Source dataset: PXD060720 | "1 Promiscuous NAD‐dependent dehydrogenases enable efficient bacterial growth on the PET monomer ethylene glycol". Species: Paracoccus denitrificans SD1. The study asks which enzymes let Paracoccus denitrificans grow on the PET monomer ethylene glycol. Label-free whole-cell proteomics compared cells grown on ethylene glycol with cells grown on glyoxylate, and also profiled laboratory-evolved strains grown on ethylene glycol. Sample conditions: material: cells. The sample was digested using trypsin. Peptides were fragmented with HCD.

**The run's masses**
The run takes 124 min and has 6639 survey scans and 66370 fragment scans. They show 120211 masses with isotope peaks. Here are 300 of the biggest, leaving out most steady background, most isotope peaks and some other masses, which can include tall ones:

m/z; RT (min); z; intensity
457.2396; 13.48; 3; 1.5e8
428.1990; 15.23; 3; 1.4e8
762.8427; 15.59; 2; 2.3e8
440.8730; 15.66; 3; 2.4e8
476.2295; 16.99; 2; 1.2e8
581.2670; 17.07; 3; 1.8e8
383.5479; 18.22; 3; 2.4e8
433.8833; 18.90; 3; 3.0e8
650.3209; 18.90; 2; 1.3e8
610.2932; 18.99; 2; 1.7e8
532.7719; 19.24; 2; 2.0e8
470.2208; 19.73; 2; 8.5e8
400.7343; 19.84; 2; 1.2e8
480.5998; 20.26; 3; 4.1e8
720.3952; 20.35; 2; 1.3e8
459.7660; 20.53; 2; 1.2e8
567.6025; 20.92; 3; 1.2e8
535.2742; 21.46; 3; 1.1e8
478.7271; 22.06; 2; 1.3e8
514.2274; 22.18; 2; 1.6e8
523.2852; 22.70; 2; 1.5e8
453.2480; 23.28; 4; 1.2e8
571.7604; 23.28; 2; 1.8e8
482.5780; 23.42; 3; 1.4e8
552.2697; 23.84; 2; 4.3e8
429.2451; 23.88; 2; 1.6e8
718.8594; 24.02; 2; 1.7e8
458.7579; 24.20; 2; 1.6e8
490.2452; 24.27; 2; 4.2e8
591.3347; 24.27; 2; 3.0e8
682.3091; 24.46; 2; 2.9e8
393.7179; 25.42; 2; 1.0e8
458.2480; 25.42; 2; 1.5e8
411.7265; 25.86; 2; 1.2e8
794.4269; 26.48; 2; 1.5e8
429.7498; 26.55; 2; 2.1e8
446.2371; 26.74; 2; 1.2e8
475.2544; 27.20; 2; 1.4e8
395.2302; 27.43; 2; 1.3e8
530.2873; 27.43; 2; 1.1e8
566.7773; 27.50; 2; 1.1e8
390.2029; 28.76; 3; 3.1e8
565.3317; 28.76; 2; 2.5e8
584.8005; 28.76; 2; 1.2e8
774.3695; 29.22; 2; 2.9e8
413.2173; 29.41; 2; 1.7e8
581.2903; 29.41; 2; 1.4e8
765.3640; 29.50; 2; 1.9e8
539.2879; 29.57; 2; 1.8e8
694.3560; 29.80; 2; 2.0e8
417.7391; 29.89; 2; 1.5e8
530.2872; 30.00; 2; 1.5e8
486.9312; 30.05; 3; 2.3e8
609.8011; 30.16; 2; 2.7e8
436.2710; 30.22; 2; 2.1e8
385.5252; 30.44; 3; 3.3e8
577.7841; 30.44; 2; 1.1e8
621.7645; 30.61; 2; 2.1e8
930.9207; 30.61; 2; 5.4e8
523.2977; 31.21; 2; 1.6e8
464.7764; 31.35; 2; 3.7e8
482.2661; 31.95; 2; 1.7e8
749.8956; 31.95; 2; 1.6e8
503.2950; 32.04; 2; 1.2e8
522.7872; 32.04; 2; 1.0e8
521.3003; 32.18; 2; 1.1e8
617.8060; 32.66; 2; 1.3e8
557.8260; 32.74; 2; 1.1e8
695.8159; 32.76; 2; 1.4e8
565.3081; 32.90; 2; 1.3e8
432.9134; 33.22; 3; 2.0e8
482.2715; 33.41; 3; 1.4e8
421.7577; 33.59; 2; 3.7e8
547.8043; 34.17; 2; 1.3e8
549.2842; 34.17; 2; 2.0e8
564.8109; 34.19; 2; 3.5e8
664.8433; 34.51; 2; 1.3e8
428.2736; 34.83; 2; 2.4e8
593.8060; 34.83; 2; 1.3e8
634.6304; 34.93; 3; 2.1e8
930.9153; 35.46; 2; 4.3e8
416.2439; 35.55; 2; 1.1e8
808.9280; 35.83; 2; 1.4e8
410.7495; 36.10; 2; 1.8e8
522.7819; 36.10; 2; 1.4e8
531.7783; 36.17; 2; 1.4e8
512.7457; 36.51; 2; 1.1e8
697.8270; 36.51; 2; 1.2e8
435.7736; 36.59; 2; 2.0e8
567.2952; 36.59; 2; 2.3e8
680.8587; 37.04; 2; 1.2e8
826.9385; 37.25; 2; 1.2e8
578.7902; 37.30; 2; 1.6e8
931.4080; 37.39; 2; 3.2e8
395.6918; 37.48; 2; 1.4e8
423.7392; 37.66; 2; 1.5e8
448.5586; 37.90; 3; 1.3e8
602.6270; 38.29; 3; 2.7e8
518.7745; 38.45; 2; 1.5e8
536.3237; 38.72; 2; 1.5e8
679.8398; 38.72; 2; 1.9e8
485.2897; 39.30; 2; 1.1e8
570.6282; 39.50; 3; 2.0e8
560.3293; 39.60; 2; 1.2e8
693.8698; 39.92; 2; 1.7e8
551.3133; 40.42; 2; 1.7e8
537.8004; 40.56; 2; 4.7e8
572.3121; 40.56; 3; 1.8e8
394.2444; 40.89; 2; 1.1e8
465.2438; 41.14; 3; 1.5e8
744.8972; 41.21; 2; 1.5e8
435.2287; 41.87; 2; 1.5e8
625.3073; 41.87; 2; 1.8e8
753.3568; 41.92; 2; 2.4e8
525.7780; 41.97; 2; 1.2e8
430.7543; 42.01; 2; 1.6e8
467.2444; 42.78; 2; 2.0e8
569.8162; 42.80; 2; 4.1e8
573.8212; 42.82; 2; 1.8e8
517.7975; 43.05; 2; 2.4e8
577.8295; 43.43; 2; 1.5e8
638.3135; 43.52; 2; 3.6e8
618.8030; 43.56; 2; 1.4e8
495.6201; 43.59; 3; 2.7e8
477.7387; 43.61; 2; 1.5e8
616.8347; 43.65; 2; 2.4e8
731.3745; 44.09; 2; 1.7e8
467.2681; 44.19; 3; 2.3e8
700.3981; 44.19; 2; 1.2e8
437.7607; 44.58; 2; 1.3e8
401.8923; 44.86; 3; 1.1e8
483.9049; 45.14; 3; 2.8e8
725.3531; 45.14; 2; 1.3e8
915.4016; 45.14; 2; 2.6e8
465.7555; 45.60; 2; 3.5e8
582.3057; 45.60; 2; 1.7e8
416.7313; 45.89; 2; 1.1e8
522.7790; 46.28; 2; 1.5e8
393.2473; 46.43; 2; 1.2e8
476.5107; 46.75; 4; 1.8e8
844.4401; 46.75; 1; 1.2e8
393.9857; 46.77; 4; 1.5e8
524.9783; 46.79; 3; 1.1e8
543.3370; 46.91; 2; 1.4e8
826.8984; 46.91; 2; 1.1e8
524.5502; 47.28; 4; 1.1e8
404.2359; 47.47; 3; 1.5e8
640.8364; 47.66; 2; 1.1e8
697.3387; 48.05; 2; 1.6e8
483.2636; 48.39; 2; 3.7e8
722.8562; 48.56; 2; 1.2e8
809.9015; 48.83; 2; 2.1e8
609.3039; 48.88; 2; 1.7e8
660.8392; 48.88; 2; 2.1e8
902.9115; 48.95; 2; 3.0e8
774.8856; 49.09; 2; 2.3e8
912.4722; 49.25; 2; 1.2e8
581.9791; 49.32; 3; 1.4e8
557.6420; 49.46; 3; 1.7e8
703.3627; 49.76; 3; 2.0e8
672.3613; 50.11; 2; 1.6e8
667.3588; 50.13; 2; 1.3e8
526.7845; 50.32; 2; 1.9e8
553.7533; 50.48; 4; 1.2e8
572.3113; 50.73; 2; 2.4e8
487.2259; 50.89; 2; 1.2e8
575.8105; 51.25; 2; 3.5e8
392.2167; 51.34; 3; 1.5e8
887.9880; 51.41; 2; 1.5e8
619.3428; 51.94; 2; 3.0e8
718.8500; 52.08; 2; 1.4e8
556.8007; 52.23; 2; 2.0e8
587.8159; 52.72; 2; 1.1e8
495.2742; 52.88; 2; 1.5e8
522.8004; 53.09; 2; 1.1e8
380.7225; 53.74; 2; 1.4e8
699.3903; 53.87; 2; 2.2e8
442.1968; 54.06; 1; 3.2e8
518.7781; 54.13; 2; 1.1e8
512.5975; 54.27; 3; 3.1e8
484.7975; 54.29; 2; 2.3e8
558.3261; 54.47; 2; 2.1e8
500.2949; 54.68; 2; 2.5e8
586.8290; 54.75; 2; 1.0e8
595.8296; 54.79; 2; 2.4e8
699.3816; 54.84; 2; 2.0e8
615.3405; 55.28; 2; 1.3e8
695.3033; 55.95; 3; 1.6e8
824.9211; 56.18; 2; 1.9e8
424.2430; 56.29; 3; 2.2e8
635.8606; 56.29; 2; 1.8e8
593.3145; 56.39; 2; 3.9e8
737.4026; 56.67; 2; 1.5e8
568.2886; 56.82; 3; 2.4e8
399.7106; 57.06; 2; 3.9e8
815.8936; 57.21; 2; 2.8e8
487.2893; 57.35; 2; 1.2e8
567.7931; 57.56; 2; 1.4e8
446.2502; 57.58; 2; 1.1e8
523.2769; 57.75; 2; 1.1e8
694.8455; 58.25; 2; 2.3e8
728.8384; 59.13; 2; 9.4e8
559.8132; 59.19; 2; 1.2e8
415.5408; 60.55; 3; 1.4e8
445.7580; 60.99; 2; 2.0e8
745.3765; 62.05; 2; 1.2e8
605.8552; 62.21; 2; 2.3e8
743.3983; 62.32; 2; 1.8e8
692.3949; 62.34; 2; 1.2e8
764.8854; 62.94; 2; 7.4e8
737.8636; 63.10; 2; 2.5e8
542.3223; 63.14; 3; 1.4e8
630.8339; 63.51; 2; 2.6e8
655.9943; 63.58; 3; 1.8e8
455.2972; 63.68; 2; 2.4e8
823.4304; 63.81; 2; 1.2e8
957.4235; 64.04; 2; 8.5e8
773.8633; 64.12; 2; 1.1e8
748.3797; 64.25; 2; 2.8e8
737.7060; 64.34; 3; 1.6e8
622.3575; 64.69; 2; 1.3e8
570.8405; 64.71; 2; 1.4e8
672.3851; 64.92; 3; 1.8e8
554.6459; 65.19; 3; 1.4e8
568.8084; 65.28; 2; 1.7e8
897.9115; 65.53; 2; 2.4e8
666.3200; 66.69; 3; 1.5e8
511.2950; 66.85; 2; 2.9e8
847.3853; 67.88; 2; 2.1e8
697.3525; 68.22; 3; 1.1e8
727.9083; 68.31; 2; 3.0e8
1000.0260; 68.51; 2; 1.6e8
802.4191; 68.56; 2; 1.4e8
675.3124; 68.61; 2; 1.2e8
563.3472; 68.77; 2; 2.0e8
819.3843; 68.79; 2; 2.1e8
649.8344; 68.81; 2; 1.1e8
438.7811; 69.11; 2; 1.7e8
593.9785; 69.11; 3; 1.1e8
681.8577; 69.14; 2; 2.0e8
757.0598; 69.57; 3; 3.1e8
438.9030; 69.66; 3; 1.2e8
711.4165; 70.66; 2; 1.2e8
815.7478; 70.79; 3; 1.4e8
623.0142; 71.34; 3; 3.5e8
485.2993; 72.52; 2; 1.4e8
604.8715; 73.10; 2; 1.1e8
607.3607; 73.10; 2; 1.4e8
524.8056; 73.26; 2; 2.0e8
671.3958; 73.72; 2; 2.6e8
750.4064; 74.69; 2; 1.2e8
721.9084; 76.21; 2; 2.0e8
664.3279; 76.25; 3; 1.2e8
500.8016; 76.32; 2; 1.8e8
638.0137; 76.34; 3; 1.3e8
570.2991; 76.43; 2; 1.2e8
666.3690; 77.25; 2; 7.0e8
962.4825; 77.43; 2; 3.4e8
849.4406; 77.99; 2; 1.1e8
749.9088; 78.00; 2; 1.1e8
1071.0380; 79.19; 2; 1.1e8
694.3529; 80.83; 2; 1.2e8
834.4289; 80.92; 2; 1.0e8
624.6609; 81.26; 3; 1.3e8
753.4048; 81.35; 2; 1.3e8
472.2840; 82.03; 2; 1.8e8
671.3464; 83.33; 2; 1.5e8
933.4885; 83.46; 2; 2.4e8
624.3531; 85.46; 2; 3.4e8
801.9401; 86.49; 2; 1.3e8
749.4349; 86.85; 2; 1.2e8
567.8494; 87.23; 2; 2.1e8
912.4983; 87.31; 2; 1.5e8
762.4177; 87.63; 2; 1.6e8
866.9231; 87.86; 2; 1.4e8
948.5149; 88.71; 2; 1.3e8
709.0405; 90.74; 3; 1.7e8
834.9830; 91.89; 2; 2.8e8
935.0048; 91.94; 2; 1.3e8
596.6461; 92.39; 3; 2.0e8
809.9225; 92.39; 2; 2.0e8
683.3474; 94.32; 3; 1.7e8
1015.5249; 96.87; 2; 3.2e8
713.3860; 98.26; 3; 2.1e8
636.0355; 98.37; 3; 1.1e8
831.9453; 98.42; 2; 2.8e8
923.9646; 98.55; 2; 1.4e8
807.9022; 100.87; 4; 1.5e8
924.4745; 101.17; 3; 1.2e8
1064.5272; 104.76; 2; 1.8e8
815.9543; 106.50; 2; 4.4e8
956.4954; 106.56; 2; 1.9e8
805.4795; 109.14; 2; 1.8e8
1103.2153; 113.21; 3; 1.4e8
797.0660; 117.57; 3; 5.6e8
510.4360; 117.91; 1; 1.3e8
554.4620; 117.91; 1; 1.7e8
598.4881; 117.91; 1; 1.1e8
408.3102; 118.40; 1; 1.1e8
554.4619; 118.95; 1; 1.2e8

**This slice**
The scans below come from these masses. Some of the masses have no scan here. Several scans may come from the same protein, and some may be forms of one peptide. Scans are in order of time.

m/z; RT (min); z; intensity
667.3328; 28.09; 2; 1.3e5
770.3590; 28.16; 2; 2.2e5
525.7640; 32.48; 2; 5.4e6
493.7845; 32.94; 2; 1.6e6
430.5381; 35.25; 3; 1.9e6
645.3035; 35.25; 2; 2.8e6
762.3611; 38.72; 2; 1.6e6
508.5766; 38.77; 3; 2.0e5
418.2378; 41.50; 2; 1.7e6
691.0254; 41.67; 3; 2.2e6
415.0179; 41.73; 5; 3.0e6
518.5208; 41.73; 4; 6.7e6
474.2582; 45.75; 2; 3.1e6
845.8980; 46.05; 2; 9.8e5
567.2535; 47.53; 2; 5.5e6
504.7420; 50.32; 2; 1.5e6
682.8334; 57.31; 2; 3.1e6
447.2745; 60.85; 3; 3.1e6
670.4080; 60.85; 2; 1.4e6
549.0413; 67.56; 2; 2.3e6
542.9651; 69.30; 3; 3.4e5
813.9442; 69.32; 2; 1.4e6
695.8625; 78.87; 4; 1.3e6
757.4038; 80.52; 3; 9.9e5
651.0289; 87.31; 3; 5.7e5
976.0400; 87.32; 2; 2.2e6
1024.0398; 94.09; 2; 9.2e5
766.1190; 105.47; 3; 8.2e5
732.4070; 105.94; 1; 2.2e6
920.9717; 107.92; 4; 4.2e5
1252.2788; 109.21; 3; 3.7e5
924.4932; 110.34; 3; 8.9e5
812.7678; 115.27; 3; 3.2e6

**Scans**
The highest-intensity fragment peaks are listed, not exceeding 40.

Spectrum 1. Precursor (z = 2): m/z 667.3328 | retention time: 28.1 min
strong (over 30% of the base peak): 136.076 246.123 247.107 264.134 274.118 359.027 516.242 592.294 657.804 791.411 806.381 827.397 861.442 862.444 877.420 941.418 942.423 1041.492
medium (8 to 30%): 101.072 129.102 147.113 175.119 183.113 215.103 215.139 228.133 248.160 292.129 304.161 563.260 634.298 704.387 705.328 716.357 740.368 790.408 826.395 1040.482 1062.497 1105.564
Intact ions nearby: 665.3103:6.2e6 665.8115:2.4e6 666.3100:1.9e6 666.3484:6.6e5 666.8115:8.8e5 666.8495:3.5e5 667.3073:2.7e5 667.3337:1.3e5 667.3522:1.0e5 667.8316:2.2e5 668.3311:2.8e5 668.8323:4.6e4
Assignment: LSAGQATAAGEAMR
Certainty: 99%
From: Amino acid ABC transporter membrane protein 1, PAAT family (Pden_3704, A1B8C7)
Peaks accounted for:
175.12  y(1)
563.26  y(5)
634.30  y(6)
705.33  y(7)
806.38  y(8)
877.42  y(9)
1062.50  y(11)
183.11  b(2)-H2O
101.07  immonium Q

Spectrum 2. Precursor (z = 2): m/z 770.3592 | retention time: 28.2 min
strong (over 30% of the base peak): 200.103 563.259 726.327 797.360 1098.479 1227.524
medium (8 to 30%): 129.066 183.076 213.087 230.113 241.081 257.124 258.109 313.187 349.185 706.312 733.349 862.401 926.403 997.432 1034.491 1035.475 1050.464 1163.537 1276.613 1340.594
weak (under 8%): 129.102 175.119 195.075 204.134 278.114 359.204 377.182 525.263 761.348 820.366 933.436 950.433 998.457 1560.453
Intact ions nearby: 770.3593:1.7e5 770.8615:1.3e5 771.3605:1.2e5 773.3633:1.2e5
Assignment: AQLETAEAYGM(ox)SPR
Certainty: 99%
From: Amino acid ABC transporter membrane protein 1, PAAT family (Pden_3704, A1B8C7)
Peaks accounted for:
175.12  y(1)
359.20  y(3)
563.26  y(5)
726.33  y(6)
797.36  y(7)
926.40  y(8)
997.43  y(9)
1098.48  y(10)
1227.52  y(11)
200.10  b(2)
313.19  b(3)
862.40  y(8)-CH4SO
933.44  y(9)-CH4SO
1034.49  y(10)-CH4SO
1163.54  y(11)-CH4SO
1276.61  y(12)-CH4SO
183.08  b(2)-NH3
525.26  b(5)-H2O
761.35  p-H2O++

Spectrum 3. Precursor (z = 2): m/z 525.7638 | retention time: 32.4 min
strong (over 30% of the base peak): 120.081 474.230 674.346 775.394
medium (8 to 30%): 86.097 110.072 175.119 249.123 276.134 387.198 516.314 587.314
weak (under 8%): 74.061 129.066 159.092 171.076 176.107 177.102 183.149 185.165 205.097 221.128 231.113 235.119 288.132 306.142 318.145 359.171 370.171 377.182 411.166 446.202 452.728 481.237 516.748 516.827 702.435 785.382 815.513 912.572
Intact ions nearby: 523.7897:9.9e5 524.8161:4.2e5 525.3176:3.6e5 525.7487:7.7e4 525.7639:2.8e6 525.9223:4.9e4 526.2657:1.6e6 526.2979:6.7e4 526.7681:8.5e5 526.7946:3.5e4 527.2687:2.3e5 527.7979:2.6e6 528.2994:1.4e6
Assignment: AGFTSISPDR
Certainty: 99%
From: L-lactate permease (Pden_2927, A1B667)
Peaks accounted for:
175.12  y(1)
387.20  y(3)
474.23  y(4)
587.31  y(5)
674.35  y(6)
775.39  y(7)
129.07  b(2)
276.13  b(3)
377.18  b(4)
370.17  y(3)-NH3
452.73  y(8)-H2O++
481.24  y(9)-H2O++
359.17  b(4)-H2O
446.20  b(5)-H2O
177.10  int(GF-CO)
205.10  int(GF)
221.13  int(FT-CO)
231.11  int(FT-H2O)
249.12  int(FT)
74.06  immonium T
86.10  immonium L/I
120.08  immonium F

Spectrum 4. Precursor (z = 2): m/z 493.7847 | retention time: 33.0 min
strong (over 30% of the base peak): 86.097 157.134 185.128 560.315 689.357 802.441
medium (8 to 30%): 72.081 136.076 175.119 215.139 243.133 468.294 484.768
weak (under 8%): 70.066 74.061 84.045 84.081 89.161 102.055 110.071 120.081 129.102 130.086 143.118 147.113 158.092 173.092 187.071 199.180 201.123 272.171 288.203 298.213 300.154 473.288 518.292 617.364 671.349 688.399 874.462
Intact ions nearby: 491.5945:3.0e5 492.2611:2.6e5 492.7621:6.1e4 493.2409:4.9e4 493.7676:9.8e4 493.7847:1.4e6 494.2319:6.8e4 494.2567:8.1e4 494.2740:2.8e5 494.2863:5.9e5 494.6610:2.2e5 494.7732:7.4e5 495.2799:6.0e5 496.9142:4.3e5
Assignment: AILESNAIR
Certainty: 99%
From: Transcriptional regulator, GntR family (Pden_1183, A1B194)
Peaks accounted for:
175.12  y(1)
288.20  y(2)
473.29  y(4)
560.32  y(5)
689.36  y(6)
802.44  y(7)
185.13  b(2)
298.21  b(3)
158.09  y(1)-NH3
671.35  y(6)-H2O
157.13  a(2)
215.14  int(LE-CO)
243.13  int(LE)
84.05  immonium E-H2O
86.10  immonium L/I
102.06  immonium E

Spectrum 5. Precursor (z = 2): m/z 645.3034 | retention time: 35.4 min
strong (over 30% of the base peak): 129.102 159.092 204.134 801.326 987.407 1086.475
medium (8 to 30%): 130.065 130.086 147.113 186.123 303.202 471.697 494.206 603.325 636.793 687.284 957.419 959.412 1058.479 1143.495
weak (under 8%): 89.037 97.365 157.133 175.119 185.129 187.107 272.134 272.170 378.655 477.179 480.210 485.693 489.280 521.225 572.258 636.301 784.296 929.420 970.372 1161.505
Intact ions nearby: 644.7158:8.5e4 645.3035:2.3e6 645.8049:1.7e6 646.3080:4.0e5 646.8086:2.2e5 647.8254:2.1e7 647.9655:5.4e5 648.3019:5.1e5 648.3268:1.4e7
Assignment: RDWNDNWVGK
Certainty: 99%
From: L-lactate permease (Pden_2927, A1B667)
Peaks accounted for:
147.11  y(1)
204.13  y(2)
303.20  y(3)
489.28  y(4)
603.33  y(5)
272.13  b(2)
572.26  b(4)
687.28  b(5)
801.33  b(6)
987.41  b(7)
494.21  b(7)++
1086.48  b(8)
1143.50  b(9)
129.10  y(1)-H2O
130.09  y(1)-NH3
186.12  y(2)-H2O
187.11  y(2)-NH3
784.30  b(6)-NH3
970.37  b(7)-NH3
485.69  b(7)-NH3++
959.41  a(7)
1058.48  a(8)
636.30  p-H2O++
636.79  p-NH3++
159.09  immonium W

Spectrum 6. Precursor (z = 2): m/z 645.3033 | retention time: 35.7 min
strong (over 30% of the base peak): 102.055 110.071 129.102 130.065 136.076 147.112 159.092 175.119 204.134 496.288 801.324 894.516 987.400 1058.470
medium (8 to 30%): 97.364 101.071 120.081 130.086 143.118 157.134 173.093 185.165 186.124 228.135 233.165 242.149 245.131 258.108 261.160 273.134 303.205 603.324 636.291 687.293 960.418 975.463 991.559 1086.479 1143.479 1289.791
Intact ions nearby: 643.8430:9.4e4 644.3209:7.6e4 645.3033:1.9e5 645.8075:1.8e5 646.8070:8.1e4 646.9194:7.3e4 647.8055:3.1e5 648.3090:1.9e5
Same precursor as scan 5 and at about the same time. Recurring here: scan 5's b(6), b(7), b(8), b(9), y(1), y(2), y(3) and y(5).
Assignment: RDWNDNWVGK
Certainty: 99%
From: L-lactate permease (Pden_2927, A1B667)
Peaks accounted for:
147.11  y(1)
204.13  y(2)
303.21  y(3)
603.32  y(5)
687.29  b(5)
801.32  b(6)
987.40  b(7)
1086.48  b(8)
1143.48  b(9)
129.10  y(1)-H2O
130.09  y(1)-NH3
186.12  y(2)-H2O
636.29  p-H2O++
159.09  immonium W

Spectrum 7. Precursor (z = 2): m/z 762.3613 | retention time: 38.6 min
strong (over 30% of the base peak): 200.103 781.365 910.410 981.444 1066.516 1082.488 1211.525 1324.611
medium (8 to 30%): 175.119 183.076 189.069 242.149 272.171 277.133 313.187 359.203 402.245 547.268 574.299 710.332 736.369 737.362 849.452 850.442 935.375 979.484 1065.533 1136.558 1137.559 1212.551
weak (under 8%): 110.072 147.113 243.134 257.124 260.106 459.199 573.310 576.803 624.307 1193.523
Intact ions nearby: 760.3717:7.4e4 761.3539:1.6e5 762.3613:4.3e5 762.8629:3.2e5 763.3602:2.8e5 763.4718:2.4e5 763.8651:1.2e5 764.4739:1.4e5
Compared with scan 2, this peptide measures about 16.00 Da lighter. Shared peaks include that scan's b(2), b(3), y(1) and y(3). Shifted by that mass: that scan's y(5) to 547.27, y(6) to 710.33, y(7) to 781.37, y(8) to 910.41, y(9) to 981.44.
Assignment: AQLETAEAYGMSPR
Certainty: 99%
From: Amino acid ABC transporter membrane protein 1, PAAT family (Pden_3704, A1B8C7)
Peaks accounted for:
175.12  y(1)
272.17  y(2)
359.20  y(3)
547.27  y(5)
710.33  y(6)
781.37  y(7)
910.41  y(8)
981.44  y(9)
1082.49  y(10)
1211.53  y(11)
1324.61  y(12)
200.10  b(2)
313.19  b(3)
1193.52  y(11)-H2O
183.08  b(2)-NH3
189.07  int(GM)
242.15  int(QL)
243.13  int(LE)

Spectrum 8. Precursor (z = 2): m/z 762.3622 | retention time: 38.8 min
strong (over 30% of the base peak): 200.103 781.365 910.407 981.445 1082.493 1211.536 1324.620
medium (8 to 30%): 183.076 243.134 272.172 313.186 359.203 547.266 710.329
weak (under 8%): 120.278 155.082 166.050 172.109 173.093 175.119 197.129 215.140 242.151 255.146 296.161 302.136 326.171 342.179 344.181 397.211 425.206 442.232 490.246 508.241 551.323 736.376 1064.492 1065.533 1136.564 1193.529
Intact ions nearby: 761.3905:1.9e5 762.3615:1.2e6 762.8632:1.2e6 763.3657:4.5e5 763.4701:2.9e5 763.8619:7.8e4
Same precursor as scan 7 and at about the same time. Shared peaks include scan 7's y(5), y(6), y(7), y(8), y(9), y(10), y(11) and y(12).
Assignment: AQLETAEAYGMSPR
Certainty: 99%
From: Amino acid ABC transporter membrane protein 1, PAAT family (Pden_3704, A1B8C7)
Peaks accounted for:
175.12  y(1)
272.17  y(2)
359.20  y(3)
490.25  y(4)
547.27  y(5)
710.33  y(6)
781.37  y(7)
910.41  y(8)
981.45  y(9)
1082.49  y(10)
1211.54  y(11)
1324.62  y(12)
200.10  b(2)
313.19  b(3)
442.23  b(4)
255.15  y(2)-NH3
342.18  y(3)-NH3
1064.49  y(10)-H2O
1193.53  y(11)-H2O
183.08  b(2)-NH3
296.16  b(3)-NH3
425.21  b(4)-NH3
172.11  a(2)
155.08  int(TA-H2O)
173.09  int(TA)
215.14  int(LE-CO)
242.15  int(QL)
243.13  int(LE)
302.14  int(ETA)
326.17  int(LET-H2O)
344.18  int(LET)

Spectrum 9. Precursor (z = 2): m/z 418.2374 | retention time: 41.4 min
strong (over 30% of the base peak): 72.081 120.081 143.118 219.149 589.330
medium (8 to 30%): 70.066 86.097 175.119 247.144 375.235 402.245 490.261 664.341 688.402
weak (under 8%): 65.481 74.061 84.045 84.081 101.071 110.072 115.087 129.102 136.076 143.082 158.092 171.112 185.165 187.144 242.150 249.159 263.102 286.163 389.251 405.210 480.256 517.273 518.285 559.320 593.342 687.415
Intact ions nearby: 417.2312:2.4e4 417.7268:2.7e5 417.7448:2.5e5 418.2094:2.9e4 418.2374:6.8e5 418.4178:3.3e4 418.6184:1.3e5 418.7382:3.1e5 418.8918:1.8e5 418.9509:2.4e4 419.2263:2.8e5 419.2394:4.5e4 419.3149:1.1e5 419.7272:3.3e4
Assignment: FVVDSLR
Certainty: 99%
From: 4-hydroxy-3-methylbut-2-enyl diphosphate reductase (ispH, A1B842)
Peaks accounted for:
175.12  y(1)
375.24  y(3)
490.26  y(4)
589.33  y(5)
688.40  y(6)
247.14  b(2)
158.09  y(1)-NH3
286.16  y(5)-H2O++
219.15  a(2)
72.08  immonium V
86.10  immonium L/I
120.08  immonium F

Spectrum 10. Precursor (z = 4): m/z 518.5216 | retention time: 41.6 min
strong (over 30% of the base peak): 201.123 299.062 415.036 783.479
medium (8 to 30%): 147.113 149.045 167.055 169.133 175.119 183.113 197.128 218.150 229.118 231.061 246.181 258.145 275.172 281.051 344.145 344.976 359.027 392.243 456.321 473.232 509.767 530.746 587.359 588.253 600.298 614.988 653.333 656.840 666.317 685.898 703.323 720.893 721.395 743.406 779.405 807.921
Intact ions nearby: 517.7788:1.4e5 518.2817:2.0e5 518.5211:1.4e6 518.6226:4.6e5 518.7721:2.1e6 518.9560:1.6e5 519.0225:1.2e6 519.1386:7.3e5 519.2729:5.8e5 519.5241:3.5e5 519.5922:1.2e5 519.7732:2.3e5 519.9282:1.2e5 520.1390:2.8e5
Assignment: LDDLEDHNAHKPVMPLVK
Certainty: 99%
From: L-lactate permease (Pden_2927, A1B667)
Peaks accounted for:
147.11  y(1)
246.18  y(2)
456.32  y(4)
587.36  y(5)
783.48  y(7)
392.24  y(7)++
743.41  y(13)++
807.92  y(14)++
614.99  y(16)+++
653.33  y(17)+++
229.12  b(2)
344.15  b(3)
201.12  a(2)
169.13  int(PV-CO)
197.13  int(PV)
231.06  int(DD)

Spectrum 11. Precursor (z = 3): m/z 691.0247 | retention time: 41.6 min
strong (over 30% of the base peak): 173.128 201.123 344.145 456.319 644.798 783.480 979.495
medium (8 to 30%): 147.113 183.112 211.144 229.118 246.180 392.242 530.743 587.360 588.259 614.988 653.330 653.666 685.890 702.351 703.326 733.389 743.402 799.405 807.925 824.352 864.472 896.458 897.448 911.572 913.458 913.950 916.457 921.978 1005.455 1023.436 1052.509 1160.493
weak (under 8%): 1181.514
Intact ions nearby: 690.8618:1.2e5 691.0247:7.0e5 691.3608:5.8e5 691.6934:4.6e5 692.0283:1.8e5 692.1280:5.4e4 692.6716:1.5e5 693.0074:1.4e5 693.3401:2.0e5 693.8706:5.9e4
The same neutral mass as scan 10, at another charge and at about the same time. The peaks in common include that scan's y(4), y(5), y(7), y(7)++, y(13)++, y(14)++, y(16)+++ and y(17)+++.
Assignment: LDDLEDHNAHKPVMPLVK
Certainty: 99%
From: L-lactate permease (Pden_2927, A1B667)
Peaks accounted for:
147.11  y(1)
246.18  y(2)
456.32  y(4)
587.36  y(5)
783.48  y(7)
392.24  y(7)++
911.57  y(8)
685.89  y(12)++
743.40  y(13)++
807.93  y(14)++
864.47  y(15)++
921.98  y(16)++
614.99  y(16)+++
979.50  y(17)++
653.33  y(17)+++
229.12  b(2)
344.15  b(3)
1023.44  b(9)
1160.49  b(10)
644.80  b(11)++
913.46  b(16)++
799.41  y(14)-NH3++
201.12  a(2)
211.14  int(PL)
653.67  y(17)+++ M+1

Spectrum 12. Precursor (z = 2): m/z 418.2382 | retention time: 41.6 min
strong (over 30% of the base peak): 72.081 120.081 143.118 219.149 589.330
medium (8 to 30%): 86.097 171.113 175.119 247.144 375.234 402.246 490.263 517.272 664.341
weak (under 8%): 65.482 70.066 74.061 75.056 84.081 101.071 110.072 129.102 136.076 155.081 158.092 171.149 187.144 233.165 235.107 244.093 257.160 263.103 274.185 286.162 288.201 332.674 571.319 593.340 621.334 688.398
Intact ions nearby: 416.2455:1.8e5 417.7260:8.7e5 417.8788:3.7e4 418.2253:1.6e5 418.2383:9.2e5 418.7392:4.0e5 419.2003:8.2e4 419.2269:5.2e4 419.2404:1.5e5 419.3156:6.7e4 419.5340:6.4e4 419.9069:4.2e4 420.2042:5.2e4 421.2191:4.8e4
Same precursor as scan 9 and at about the same time. Recurring here: that scan's b(2), y(1), y(3), y(4), y(5) and y(6).
Assignment: FVVDSLR
Certainty: 99%
From: 4-hydroxy-3-methylbut-2-enyl diphosphate reductase (ispH, A1B842)
Peaks accounted for:
175.12  y(1)
288.20  y(2)
375.23  y(3)
490.26  y(4)
589.33  y(5)
688.40  y(6)
247.14  b(2)
158.09  y(1)-NH3
571.32  y(5)-H2O
286.16  y(5)-H2O++
219.15  a(2)
72.08  immonium V
86.10  immonium L/I
120.08  immonium F

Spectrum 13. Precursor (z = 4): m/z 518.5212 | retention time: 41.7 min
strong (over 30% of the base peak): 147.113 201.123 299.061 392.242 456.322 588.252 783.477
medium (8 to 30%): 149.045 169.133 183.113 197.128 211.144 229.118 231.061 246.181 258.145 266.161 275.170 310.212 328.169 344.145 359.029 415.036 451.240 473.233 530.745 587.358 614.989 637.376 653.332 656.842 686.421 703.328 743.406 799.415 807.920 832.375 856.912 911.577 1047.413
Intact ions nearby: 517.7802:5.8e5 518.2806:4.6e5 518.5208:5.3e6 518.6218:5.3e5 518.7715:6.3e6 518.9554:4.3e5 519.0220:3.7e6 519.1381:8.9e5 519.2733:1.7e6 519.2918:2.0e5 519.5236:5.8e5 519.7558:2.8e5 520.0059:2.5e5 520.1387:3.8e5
The same precursor as scan 10 and at about the same time. The peaks in common include scan 10's y(4), y(5), y(7), y(7)++, y(13)++, y(14)++, y(16)+++ and y(17)+++.
Assignment: LDDLEDHNAHKPVMPLVK
Certainty: 99%
From: L-lactate permease (Pden_2927, A1B667)
Peaks accounted for:
147.11  y(1)
246.18  y(2)
456.32  y(4)
587.36  y(5)
686.42  y(6)
783.48  y(7)
392.24  y(7)++
911.58  y(8)
743.41  y(13)++
807.92  y(14)++
614.99  y(16)+++
653.33  y(17)+++
229.12  b(2)
344.15  b(3)
856.91  b(15)++
799.42  y(14)-NH3++
201.12  a(2)
169.13  int(PV-CO)
197.13  int(PV)
211.14  int(PL)
231.06  int(DD)
266.16  int(HK)
310.21  int(PLV)
328.17  int(PVM)
451.24  int(NAHK)
637.38  int(PVMPLV)

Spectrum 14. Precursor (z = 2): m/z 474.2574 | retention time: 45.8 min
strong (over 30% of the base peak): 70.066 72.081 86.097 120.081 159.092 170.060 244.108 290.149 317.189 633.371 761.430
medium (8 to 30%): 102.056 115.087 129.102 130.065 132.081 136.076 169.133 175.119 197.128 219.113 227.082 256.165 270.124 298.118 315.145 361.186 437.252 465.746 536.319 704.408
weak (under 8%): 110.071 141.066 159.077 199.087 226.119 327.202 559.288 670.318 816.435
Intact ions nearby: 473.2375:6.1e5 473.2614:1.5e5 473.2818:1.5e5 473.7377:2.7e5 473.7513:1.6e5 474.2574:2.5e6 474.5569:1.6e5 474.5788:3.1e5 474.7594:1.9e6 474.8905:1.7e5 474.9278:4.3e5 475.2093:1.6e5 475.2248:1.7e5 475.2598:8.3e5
Assignment: WGAPVYVR
Certainty: 99%
From: 4-hydroxy-3-methylbut-2-enyl diphosphate reductase (ispH, A1B842)
Peaks accounted for:
175.12  y(1)
437.25  y(3)
536.32  y(4)
633.37  y(5)
317.19  y(5)++
704.41  y(6)
761.43  y(7)
244.11  b(2)
315.15  b(3)
465.75  p-NH3++
169.13  int(PV-CO)
197.13  int(PV)
226.12  int(GAP)
70.07  immonium P
72.08  immonium V
136.08  immonium Y
159.09  immonium W

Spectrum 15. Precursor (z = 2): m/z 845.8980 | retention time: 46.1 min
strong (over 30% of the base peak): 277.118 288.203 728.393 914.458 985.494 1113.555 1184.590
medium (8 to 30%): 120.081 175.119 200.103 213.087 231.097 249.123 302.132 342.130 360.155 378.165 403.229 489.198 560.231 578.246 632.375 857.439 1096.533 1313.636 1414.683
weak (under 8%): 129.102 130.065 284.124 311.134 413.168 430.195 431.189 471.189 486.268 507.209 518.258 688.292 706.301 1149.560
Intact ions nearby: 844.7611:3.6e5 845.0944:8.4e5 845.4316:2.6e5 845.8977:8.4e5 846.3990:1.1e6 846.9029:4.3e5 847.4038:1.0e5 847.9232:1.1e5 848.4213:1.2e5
Assignment: FETEAQAGEPIDDIR
Certainty: 99%
From: Filamentation induced by cAMP protein Fic (Pden_3305, A1B787)
Peaks accounted for:
175.12  y(1)
288.20  y(2)
403.23  y(3)
518.26  y(4)
728.39  y(6)
857.44  y(7)
914.46  y(8)
985.49  y(9)
1113.56  y(10)
1184.59  y(11)
1313.64  y(12)
1414.68  y(13)
277.12  b(2)
378.17  b(3)
507.21  b(4)
578.25  b(5)
706.30  b(6)
1096.53  y(10)-NH3
360.16  b(3)-H2O
489.20  b(4)-H2O
560.23  b(5)-H2O
688.29  b(6)-H2O
249.12  a(2)
200.10  int(AQ)
213.09  int(ET-H2O)
231.10  int(ET)
284.12  int(GEP)
302.13  int(TEA)
430.20  int(TEAQ)
120.08  immonium F

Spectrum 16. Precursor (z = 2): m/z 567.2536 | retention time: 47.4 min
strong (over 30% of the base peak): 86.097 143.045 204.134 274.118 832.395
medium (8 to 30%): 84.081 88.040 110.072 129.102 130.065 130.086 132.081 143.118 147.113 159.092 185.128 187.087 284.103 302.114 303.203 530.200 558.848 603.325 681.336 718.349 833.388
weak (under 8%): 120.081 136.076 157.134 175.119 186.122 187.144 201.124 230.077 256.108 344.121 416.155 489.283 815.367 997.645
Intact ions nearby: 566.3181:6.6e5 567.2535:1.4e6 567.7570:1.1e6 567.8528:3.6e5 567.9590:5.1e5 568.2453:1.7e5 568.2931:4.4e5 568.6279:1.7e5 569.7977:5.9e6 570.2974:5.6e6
Relative to scan 6, this peptide measures about 156.10 Da lighter. The peaks in common include scan 6's y(1), y(2), y(3) and y(5).
Assignment: DWNDNWVGK
Certainty: 99%
From: L-lactate permease (Pden_2927, A1B667)
Peaks accounted for:
147.11  y(1)
204.13  y(2)
303.20  y(3)
489.28  y(4)
603.33  y(5)
718.35  y(6)
832.40  y(7)
302.11  b(2)
416.16  b(3)
129.10  y(1)-H2O
130.09  y(1)-NH3
186.12  y(2)-H2O
815.37  y(7)-NH3
284.10  b(2)-H2O
88.04  a(1)
274.12  a(2)
230.08  int(ND)
344.12  int(NDN)
530.20  int(WNDN)
84.08  immonium K-NH3
159.09  immonium W

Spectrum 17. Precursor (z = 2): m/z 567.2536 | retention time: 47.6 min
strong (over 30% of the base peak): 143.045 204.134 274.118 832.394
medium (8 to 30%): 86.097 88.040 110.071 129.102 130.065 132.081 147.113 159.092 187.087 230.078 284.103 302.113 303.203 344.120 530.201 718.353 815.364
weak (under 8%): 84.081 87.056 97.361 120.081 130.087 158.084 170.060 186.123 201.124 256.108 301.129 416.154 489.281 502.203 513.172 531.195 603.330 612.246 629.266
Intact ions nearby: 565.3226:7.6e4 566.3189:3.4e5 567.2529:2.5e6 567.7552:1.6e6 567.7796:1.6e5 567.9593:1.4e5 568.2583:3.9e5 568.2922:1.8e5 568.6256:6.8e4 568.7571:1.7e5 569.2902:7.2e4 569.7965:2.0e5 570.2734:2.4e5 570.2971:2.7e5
The same precursor as scan 16 and at about the same time. Recurring here: that scan's b(3), y(1), y(2), y(3), y(4), y(5), y(6) and y(7).
Assignment: DWNDNWVGK
Certainty: 99%
From: L-lactate permease (Pden_2927, A1B667)
Peaks accounted for:
147.11  y(1)
204.13  y(2)
303.20  y(3)
489.28  y(4)
603.33  y(5)
718.35  y(6)
832.39  y(7)
302.11  b(2)
416.15  b(3)
129.10  y(1)-H2O
130.09  y(1)-NH3
186.12  y(2)-H2O
815.36  y(7)-NH3
284.10  b(2)-H2O
513.17  b(4)-H2O
88.04  a(1)
274.12  a(2)
230.08  int(ND)
301.13  int(WN)
344.12  int(NDN)
530.20  int(WNDN)
84.08  immonium K-NH3
87.06  immonium N
159.09  immonium W

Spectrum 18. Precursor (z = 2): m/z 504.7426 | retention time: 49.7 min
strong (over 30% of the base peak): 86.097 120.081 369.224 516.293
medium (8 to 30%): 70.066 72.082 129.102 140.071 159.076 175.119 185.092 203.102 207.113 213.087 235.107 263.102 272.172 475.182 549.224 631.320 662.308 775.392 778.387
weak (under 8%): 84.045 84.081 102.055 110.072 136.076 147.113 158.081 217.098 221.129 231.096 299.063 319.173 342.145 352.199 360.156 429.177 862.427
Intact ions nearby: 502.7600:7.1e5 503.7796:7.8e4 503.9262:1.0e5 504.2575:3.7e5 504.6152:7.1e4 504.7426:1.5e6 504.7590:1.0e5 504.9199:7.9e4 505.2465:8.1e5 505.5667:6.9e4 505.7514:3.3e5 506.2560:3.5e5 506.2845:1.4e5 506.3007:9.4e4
Assignment: ETFDFPPR
Certainty: 99%
From: L-lactate permease (Pden_2927, A1B667)
Peaks accounted for:
175.12  y(1)
272.17  y(2)
369.22  y(3)
516.29  y(4)
631.32  y(5)
778.39  y(6)
231.10  b(2)
352.20  y(3)-NH3
213.09  b(2)-H2O
360.16  b(3)-H2O
475.18  b(4)-H2O
102.06  a(1)
203.10  a(2)
235.11  int(FD-CO)
263.10  int(FD)
70.07  immonium P
84.05  immonium E-H2O
120.08  immonium F

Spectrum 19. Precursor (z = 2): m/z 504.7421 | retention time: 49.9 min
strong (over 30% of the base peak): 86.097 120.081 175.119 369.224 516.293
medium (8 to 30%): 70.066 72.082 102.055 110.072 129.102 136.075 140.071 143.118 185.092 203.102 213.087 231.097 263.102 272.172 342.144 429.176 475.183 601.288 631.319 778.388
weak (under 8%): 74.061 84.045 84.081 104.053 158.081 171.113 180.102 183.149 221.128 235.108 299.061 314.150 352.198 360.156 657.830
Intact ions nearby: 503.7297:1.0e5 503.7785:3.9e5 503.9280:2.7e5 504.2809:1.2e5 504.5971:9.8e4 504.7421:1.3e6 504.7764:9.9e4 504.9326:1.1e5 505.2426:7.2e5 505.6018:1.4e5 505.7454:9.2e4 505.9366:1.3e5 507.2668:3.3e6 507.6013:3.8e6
The same precursor as scan 18 and at about the same time. The peaks in common include that scan's b(2), y(1), y(2), y(3), y(4), y(5) and y(6).
Assignment: ETFDFPPR
Certainty: 99%
From: L-lactate permease (Pden_2927, A1B667)
Peaks accounted for:
175.12  y(1)
272.17  y(2)
369.22  y(3)
516.29  y(4)
631.32  y(5)
778.39  y(6)
231.10  b(2)
352.20  y(3)-NH3
213.09  b(2)-H2O
360.16  b(3)-H2O
475.18  b(4)-H2O
102.06  a(1)
203.10  a(2)
235.11  int(FD-CO)
263.10  int(FD)
70.07  immonium P
74.06  immonium T
84.05  immonium E-H2O
120.08  immonium F

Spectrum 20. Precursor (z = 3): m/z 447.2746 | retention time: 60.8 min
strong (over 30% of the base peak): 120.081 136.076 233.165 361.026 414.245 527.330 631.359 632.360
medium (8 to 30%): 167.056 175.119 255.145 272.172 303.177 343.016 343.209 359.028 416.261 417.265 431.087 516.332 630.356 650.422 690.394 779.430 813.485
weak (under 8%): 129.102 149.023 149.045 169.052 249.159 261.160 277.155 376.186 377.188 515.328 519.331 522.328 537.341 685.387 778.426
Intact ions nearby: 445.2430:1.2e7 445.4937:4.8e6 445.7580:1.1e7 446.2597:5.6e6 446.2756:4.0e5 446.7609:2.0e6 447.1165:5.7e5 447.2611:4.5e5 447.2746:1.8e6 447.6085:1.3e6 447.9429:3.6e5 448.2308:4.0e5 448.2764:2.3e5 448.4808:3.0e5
Assignment: KPPLTLYLAAPR
Certainty: 99%
From: 4-hydroxy-3-methylbut-2-enyl diphosphate reductase (ispH, A1B842)
Peaks accounted for:
175.12  y(1)
272.17  y(2)
343.21  y(3)
414.25  y(4)
527.33  y(5)
690.39  y(6)
537.34  b(5)
650.42  b(6)
813.49  b(7)
255.15  y(2)-NH3
519.33  b(5)-H2O
522.33  int(PPLTL)
685.39  int(PPLTLY)
136.08  immonium Y
Probable co-eluting peptide: LFDVLGAR (2+), giving b(2) 261.16, y(3) 303.18, b(3) 376.19, y(4) 416.26, y(5) 515.33, y(6) 630.36

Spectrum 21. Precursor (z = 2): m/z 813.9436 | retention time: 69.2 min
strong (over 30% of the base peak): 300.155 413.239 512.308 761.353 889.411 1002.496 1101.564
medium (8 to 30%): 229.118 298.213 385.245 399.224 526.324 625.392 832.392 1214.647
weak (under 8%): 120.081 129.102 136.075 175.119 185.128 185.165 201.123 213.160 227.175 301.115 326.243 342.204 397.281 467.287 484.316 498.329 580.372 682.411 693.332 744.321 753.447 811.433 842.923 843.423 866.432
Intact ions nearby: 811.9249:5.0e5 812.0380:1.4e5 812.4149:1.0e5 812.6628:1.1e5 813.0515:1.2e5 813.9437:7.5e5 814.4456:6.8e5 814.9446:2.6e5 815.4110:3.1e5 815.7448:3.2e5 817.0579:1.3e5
Assignment: IDALLVIGAPNSSNSR
Certainty: 99%
From: 4-hydroxy-3-methylbut-2-enyl diphosphate reductase (ispH, A1B842)
Peaks accounted for:
175.12  y(1)
761.35  y(7)
832.39  y(8)
889.41  y(9)
1002.50  y(10)
1101.56  y(11)
1214.65  y(12)
229.12  b(2)
300.16  b(3)
413.24  b(4)
526.32  b(5)
625.39  b(6)
744.32  y(7)-NH3
201.12  a(2)
385.25  a(4)
498.33  a(5)
185.13  int(AL)
185.17  int(LV-CO)
213.16  int(LV)
227.18  int(LL)
298.21  int(ALL)
326.24  int(LLV)
397.28  int(ALLV)

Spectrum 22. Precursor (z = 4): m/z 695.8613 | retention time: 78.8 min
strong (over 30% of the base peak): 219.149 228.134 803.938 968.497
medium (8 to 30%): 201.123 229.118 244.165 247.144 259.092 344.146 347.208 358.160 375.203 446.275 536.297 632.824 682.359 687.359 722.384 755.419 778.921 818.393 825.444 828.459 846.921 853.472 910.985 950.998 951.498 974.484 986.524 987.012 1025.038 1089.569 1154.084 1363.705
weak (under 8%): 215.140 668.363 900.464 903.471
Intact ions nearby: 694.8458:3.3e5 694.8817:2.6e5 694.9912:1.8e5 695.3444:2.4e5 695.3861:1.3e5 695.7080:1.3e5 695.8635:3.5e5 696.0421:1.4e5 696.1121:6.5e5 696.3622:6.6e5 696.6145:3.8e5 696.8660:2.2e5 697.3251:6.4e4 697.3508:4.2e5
Assignment: GAVFVEELDDVPSDRPVIFSAHGVPK
Certainty: 90%
From: 4-hydroxy-3-methylbut-2-enyl diphosphate reductase (ispH, A1B842)
Peaks accounted for:
244.17  y(2)
755.42  y(14)++
803.94  y(15)++
536.30  y(15)+++
853.47  y(16)++
910.99  y(17)++
968.50  y(18)++
1025.04  y(19)++
1089.57  y(20)++
1154.08  y(21)++
228.13  b(3)
375.20  b(4)
347.21  a(4)
201.12  int(VE-CO)
219.15  int(VF-CO)
229.12  int(VE)
247.14  int(VF)
259.09  int(EE)
344.15  int(LDD)
358.16  int(VEE)

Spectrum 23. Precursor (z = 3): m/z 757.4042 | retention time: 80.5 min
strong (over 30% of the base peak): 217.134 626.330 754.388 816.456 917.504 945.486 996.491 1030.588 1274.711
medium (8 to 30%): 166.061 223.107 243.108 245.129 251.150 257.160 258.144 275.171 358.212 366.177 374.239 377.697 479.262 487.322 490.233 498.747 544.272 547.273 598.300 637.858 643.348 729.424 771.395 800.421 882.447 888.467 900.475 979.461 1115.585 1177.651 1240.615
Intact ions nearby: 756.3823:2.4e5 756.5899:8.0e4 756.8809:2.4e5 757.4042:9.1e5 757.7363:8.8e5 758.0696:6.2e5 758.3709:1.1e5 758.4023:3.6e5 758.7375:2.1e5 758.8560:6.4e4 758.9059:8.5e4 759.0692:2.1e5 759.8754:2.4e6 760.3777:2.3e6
Assignment: IHDLFQQNPFLTSNQLVQK
Certainty: 99%
From: Filamentation induced by cAMP protein Fic (Pden_3305, A1B787)
Peaks accounted for:
275.17  y(2)
374.24  y(3)
487.32  y(4)
729.42  y(6)
816.46  y(7)
917.50  y(8)
1030.59  y(9)
1177.65  y(10)
1274.71  y(11)
637.86  y(11)++
251.15  b(2)
366.18  b(3)
479.26  b(4)
626.33  b(5)
754.39  b(6)
377.70  b(6)++
882.45  b(7)
996.49  b(8)
498.75  b(8)++
547.27  b(9)++
1240.62  b(10)
771.40  b(13)++
257.16  y(2)-H2O
258.14  y(2)-NH3
900.48  y(8)-NH3
979.46  b(8)-NH3
490.23  b(8)-NH3++
217.13  int(PF-CO)
243.11  int(QN)
245.13  int(PF)
358.21  int(PFL)

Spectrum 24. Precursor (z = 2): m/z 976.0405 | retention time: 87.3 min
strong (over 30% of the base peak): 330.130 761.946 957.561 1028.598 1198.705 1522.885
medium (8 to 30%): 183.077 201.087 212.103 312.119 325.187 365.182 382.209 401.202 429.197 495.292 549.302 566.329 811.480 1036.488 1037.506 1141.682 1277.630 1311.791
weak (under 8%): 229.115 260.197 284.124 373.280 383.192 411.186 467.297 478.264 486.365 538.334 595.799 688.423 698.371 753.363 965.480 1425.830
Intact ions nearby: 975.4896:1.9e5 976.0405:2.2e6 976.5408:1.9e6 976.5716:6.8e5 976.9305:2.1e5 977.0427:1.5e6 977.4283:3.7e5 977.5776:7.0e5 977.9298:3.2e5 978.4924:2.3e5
Assignment: EAEVPNLGLAPTASDIILK
Certainty: 99%
From: Transcriptional regulator, GntR family (Pden_1183, A1B194)
Peaks accounted for:
260.20  y(2)
373.28  y(3)
486.37  y(4)
688.42  y(6)
957.56  y(9)
1028.60  y(10)
1141.68  y(11)
1198.71  y(12)
1311.79  y(13)
1425.83  y(14)
1522.89  y(15)
761.95  y(15)++
811.48  y(16)++
201.09  b(2)
330.13  b(3)
429.20  b(4)
183.08  b(2)-H2O
312.12  b(3)-H2O
411.19  b(4)-H2O
401.20  a(4)
212.10  int(PN)
325.19  int(PNL)
382.21  int(PNLG)
495.29  int(PNLGL)
566.33  int(PNLGLA)

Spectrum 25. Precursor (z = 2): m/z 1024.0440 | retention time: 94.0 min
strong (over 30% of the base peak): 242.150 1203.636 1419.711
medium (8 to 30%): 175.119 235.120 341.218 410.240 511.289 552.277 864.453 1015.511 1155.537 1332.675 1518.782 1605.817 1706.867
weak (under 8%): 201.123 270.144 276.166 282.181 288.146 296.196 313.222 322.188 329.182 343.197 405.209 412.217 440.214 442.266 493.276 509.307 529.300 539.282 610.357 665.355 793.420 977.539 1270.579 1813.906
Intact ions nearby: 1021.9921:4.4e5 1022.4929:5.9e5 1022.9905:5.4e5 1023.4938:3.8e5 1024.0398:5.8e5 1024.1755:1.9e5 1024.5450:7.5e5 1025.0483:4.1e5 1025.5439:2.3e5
Assignment: GAIVTSVSEPEIAQIFETR
Certainty: 90%
From: Transcriptional regulator, GntR family (Pden_1183, A1B194)
Peaks accounted for:
175.12  y(1)
276.17  y(2)
405.21  y(3)
552.28  y(4)
665.36  y(5)
793.42  y(6)
864.45  y(7)
977.54  y(8)
1203.64  y(10)
1332.68  y(11)
1419.71  y(12)
1518.78  y(13)
1605.82  y(14)
1706.87  y(15)
242.15  b(3)
341.22  b(4)
442.27  b(5)
529.30  b(6)
511.29  b(6)-H2O
610.36  b(7)-H2O
313.22  a(4)
201.12  int(VT)
539.28  int(PEIAQ)

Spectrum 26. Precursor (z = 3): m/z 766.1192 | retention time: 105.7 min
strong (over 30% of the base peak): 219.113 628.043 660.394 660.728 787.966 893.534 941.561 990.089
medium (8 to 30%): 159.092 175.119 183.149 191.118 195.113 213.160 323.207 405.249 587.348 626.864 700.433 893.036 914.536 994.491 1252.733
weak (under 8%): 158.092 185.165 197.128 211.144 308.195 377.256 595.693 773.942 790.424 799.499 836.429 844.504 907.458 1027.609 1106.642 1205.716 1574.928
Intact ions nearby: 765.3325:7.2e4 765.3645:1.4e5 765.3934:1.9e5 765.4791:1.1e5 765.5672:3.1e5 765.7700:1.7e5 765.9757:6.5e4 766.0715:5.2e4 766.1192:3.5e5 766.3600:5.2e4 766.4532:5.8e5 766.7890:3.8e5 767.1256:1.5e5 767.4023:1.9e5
Assignment: AFVPPPLPPKPQIDVLALLDR
Certainty: 99%
From: Filamentation induced by cAMP protein Fic (Pden_3305, A1B787)
Peaks accounted for:
175.12  y(1)
587.35  y(5)
700.43  y(6)
799.50  y(7)
914.54  y(8)
1027.61  y(9)
1252.73  y(11)
626.86  y(11)++
1574.93  y(14)
787.97  y(14)++
844.50  y(15)++
893.04  y(16)++
941.56  y(17)++
990.09  y(18)++
660.39  y(18)+++
219.11  b(2)
158.09  y(1)-NH3
191.12  a(2)
183.15  int(PL-CO)
185.17  int(VL-CO)
195.11  int(PP)
197.13  int(VP)
211.14  int(PL)
213.16  int(VL)
308.20  int(PPL)
323.21  int(PPK)
405.25  int(PPPL)
660.73  y(18)+++ M+1
893.53  y(16)++ M+1

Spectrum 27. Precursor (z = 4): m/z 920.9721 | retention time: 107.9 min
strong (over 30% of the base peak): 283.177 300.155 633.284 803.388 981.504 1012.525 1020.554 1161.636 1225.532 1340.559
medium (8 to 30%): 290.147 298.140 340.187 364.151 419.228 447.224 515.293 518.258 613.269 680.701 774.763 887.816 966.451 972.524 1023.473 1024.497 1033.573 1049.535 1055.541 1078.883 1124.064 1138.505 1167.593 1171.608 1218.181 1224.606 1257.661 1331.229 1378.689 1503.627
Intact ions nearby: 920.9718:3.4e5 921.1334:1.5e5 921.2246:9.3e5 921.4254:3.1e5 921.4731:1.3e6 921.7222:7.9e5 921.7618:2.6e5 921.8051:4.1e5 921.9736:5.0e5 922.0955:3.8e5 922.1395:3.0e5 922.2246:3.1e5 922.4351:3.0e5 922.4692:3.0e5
Assignment: no confident match

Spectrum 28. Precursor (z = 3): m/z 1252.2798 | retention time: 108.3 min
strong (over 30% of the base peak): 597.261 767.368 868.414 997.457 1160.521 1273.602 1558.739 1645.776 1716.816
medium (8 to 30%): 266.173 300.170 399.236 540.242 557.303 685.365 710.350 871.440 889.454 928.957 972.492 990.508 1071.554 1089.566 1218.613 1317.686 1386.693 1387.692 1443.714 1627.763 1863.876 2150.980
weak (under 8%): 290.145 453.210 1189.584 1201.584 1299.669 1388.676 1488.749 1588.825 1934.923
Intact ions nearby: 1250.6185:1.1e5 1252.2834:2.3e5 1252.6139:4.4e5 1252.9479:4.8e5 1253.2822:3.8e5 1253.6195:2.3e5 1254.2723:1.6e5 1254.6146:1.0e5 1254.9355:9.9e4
Assignment: no reliable match

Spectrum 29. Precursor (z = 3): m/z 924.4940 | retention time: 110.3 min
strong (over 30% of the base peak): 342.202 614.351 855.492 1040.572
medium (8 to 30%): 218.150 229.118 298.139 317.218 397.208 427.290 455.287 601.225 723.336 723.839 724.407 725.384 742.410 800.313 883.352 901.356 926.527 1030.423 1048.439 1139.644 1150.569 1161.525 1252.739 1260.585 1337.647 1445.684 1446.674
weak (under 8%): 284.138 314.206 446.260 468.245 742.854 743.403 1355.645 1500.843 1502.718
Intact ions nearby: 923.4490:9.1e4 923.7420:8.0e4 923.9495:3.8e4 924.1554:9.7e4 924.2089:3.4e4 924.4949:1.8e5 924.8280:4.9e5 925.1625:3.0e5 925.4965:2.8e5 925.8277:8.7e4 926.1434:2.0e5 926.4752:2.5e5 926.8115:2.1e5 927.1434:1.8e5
Assignment: not identified

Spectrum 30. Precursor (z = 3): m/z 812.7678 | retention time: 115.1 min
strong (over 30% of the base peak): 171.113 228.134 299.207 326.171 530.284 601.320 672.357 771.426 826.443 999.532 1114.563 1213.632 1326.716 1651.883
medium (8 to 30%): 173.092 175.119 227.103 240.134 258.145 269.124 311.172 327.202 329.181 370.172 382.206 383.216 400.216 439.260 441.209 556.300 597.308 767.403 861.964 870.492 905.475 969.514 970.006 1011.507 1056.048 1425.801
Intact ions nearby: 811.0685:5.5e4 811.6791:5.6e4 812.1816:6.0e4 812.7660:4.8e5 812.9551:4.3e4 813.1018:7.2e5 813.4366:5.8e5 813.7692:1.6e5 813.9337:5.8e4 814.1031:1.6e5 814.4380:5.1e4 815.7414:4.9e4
Assignment: AVGVTAGASAPEVLVDEVVAAFHAR
Certainty: 99%
From: 4-hydroxy-3-methylbut-2-enyl diphosphate reductase (ispH, A1B842)
Peaks accounted for:
175.12  y(1)
383.22  y(3)
530.28  y(4)
601.32  y(5)
672.36  y(6)
771.43  y(7)
870.49  y(8)
999.53  y(9)
1114.56  y(10)
1213.63  y(11)
1326.72  y(12)
1651.88  y(15)
826.44  y(15)++
861.96  y(16)++
905.48  y(17)++
969.51  y(19)++
171.11  b(2)
228.13  b(3)
327.20  b(4)
1011.51  b(12)
767.40  b(10)-H2O
299.21  a(4)
173.09  int(TA)
227.10  int(PE)
240.13  int(GVT-H2O)
258.15  int(GVT)
326.17  int(PEV)
329.18  int(GVTA)

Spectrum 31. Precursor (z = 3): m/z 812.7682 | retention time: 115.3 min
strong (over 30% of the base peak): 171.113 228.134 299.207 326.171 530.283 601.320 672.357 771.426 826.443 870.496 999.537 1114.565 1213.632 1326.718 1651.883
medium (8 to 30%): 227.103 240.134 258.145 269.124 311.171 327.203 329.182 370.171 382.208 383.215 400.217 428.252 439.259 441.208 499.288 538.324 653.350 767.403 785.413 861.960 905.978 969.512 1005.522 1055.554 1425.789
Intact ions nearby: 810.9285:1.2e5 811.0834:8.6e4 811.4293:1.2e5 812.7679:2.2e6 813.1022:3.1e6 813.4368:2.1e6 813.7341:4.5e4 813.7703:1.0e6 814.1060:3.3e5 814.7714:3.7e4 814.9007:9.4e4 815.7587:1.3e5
Same precursor as scan 30 and at about the same time. Recurring here: scan 30's y(9), y(10), y(11), y(12), y(15), y(15)++, y(16)++ and y(19)++.
Assignment: AVGVTAGASAPEVLVDEVVAAFHAR
Certainty: 99%
From: 4-hydroxy-3-methylbut-2-enyl diphosphate reductase (ispH, A1B842)
Peaks accounted for:
383.22  y(3)
530.28  y(4)
601.32  y(5)
672.36  y(6)
771.43  y(7)
870.50  y(8)
999.54  y(9)
1114.57  y(10)
1213.63  y(11)
1326.72  y(12)
1425.79  y(13)
1651.88  y(15)
826.44  y(15)++
861.96  y(16)++
969.51  y(19)++
1055.55  y(21)++
171.11  b(2)
228.13  b(3)
327.20  b(4)
428.25  b(5)
499.29  b(6)
785.41  b(10)
767.40  b(10)-H2O
299.21  a(4)
227.10  int(PE)
240.13  int(GVT-H2O)
258.15  int(GVT)
326.17  int(PEV)
329.18  int(GVTA)
538.32  int(PEVLV)
653.35  int(PEVLVD)

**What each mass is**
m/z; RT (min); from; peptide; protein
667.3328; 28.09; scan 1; LSAGQATAAGEAMR; Amino acid ABC transporter membrane protein 1, PAAT family (A1B8C7)
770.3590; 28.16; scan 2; AQLETAEAYGM(ox)SPR; Amino acid ABC transporter membrane protein 1, PAAT family (A1B8C7)
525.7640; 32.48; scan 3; AGFTSISPDR; L-lactate permease (A1B667)
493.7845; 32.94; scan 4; AILESNAIR; Transcriptional regulator, GntR family (A1B194)
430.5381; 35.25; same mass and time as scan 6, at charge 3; RDWNDNWVGK; L-lactate permease (A1B667)
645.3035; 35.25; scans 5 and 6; RDWNDNWVGK; L-lactate permease (A1B667)
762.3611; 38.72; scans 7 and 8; AQLETAEAYGMSPR; Amino acid ABC transporter membrane protein 1, PAAT family (A1B8C7)
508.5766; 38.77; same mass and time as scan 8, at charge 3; AQLETAEAYGMSPR; Amino acid ABC transporter membrane protein 1, PAAT family (A1B8C7)
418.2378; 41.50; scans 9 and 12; FVVDSLR; ispH
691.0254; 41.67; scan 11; LDDLEDHNAHKPVMPLVK; L-lactate permease (A1B667)
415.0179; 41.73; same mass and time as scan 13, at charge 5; LDDLEDHNAHKPVMPLVK; L-lactate permease (A1B667)
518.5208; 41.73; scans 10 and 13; LDDLEDHNAHKPVMPLVK; L-lactate permease (A1B667)
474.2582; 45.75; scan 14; WGAPVYVR; ispH
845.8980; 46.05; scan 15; FETEAQAGEPIDDIR; Filamentation induced by cAMP protein Fic (A1B787)
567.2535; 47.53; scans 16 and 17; DWNDNWVGK; L-lactate permease (A1B667)
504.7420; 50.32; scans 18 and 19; ETFDFPPR; L-lactate permease (A1B667)
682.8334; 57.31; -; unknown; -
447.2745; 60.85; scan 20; KPPLTLYLAAPR; ispH
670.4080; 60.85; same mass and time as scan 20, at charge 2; KPPLTLYLAAPR; ispH
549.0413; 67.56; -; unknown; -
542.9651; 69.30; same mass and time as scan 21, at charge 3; IDALLVIGAPNSSNSR; ispH
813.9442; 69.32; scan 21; IDALLVIGAPNSSNSR; ispH
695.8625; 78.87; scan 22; GAVFVEELDDVPSDRPVIFSAHGVPK; ispH
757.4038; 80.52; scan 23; IHDLFQQNPFLTSNQLVQK; Filamentation induced by cAMP protein Fic (A1B787)
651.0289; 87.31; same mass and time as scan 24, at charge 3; EAEVPNLGLAPTASDIILK; Transcriptional regulator, GntR family (A1B194)
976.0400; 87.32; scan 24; EAEVPNLGLAPTASDIILK; Transcriptional regulator, GntR family (A1B194)
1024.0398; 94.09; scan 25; GAIVTSVSEPEIAQIFETR; Transcriptional regulator, GntR family (A1B194)
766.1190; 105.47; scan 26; AFVPPPLPPKPQIDVLALLDR; Filamentation induced by cAMP protein Fic (A1B787)
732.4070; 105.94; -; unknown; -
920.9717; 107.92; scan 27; unknown; -
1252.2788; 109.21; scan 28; unknown; -
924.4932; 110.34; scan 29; unknown; -
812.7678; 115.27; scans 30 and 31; AVGVTAGASAPEVLVDEVVAAFHAR; ispH

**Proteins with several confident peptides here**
- Scans 1, 2, 7 and 8: 2 peptides of Amino acid ABC transporter membrane protein 1, PAAT family (Pden_3704, A1B8C7). These scans cover residues 170-183 and 276-289 of its 293 residues.
- Scans 3, 5, 6, 10, 11, 13, 16, 17, 18 and 19: 5 peptides of L-lactate permease (Pden_2927, A1B667). These scans cover residues 93-102 and 286-321 of its 588 residues.
- Scans 4, 24 and 25: 3 peptides of Transcriptional regulator, GntR family (Pden_1183, A1B194). These scans cover residues 5-23 and 76-103 of its 226 residues.
- Scans 9, 12, 14, 20, 21, 22, 30 and 31: 6 peptides of 4-hydroxy-3-methylbut-2-enyl diphosphate reductase (ispH, A1B842). These scans cover residues 4-15, 35-42, 50-56, 59-84, 218-233 and 266-290 of its 316 residues.
- Scans 15, 23 and 26: 3 peptides of Filamentation induced by cAMP protein Fic (Pden_3305, A1B787). These scans cover residues 25-45, 97-111 and 322-340 of its 393 residues.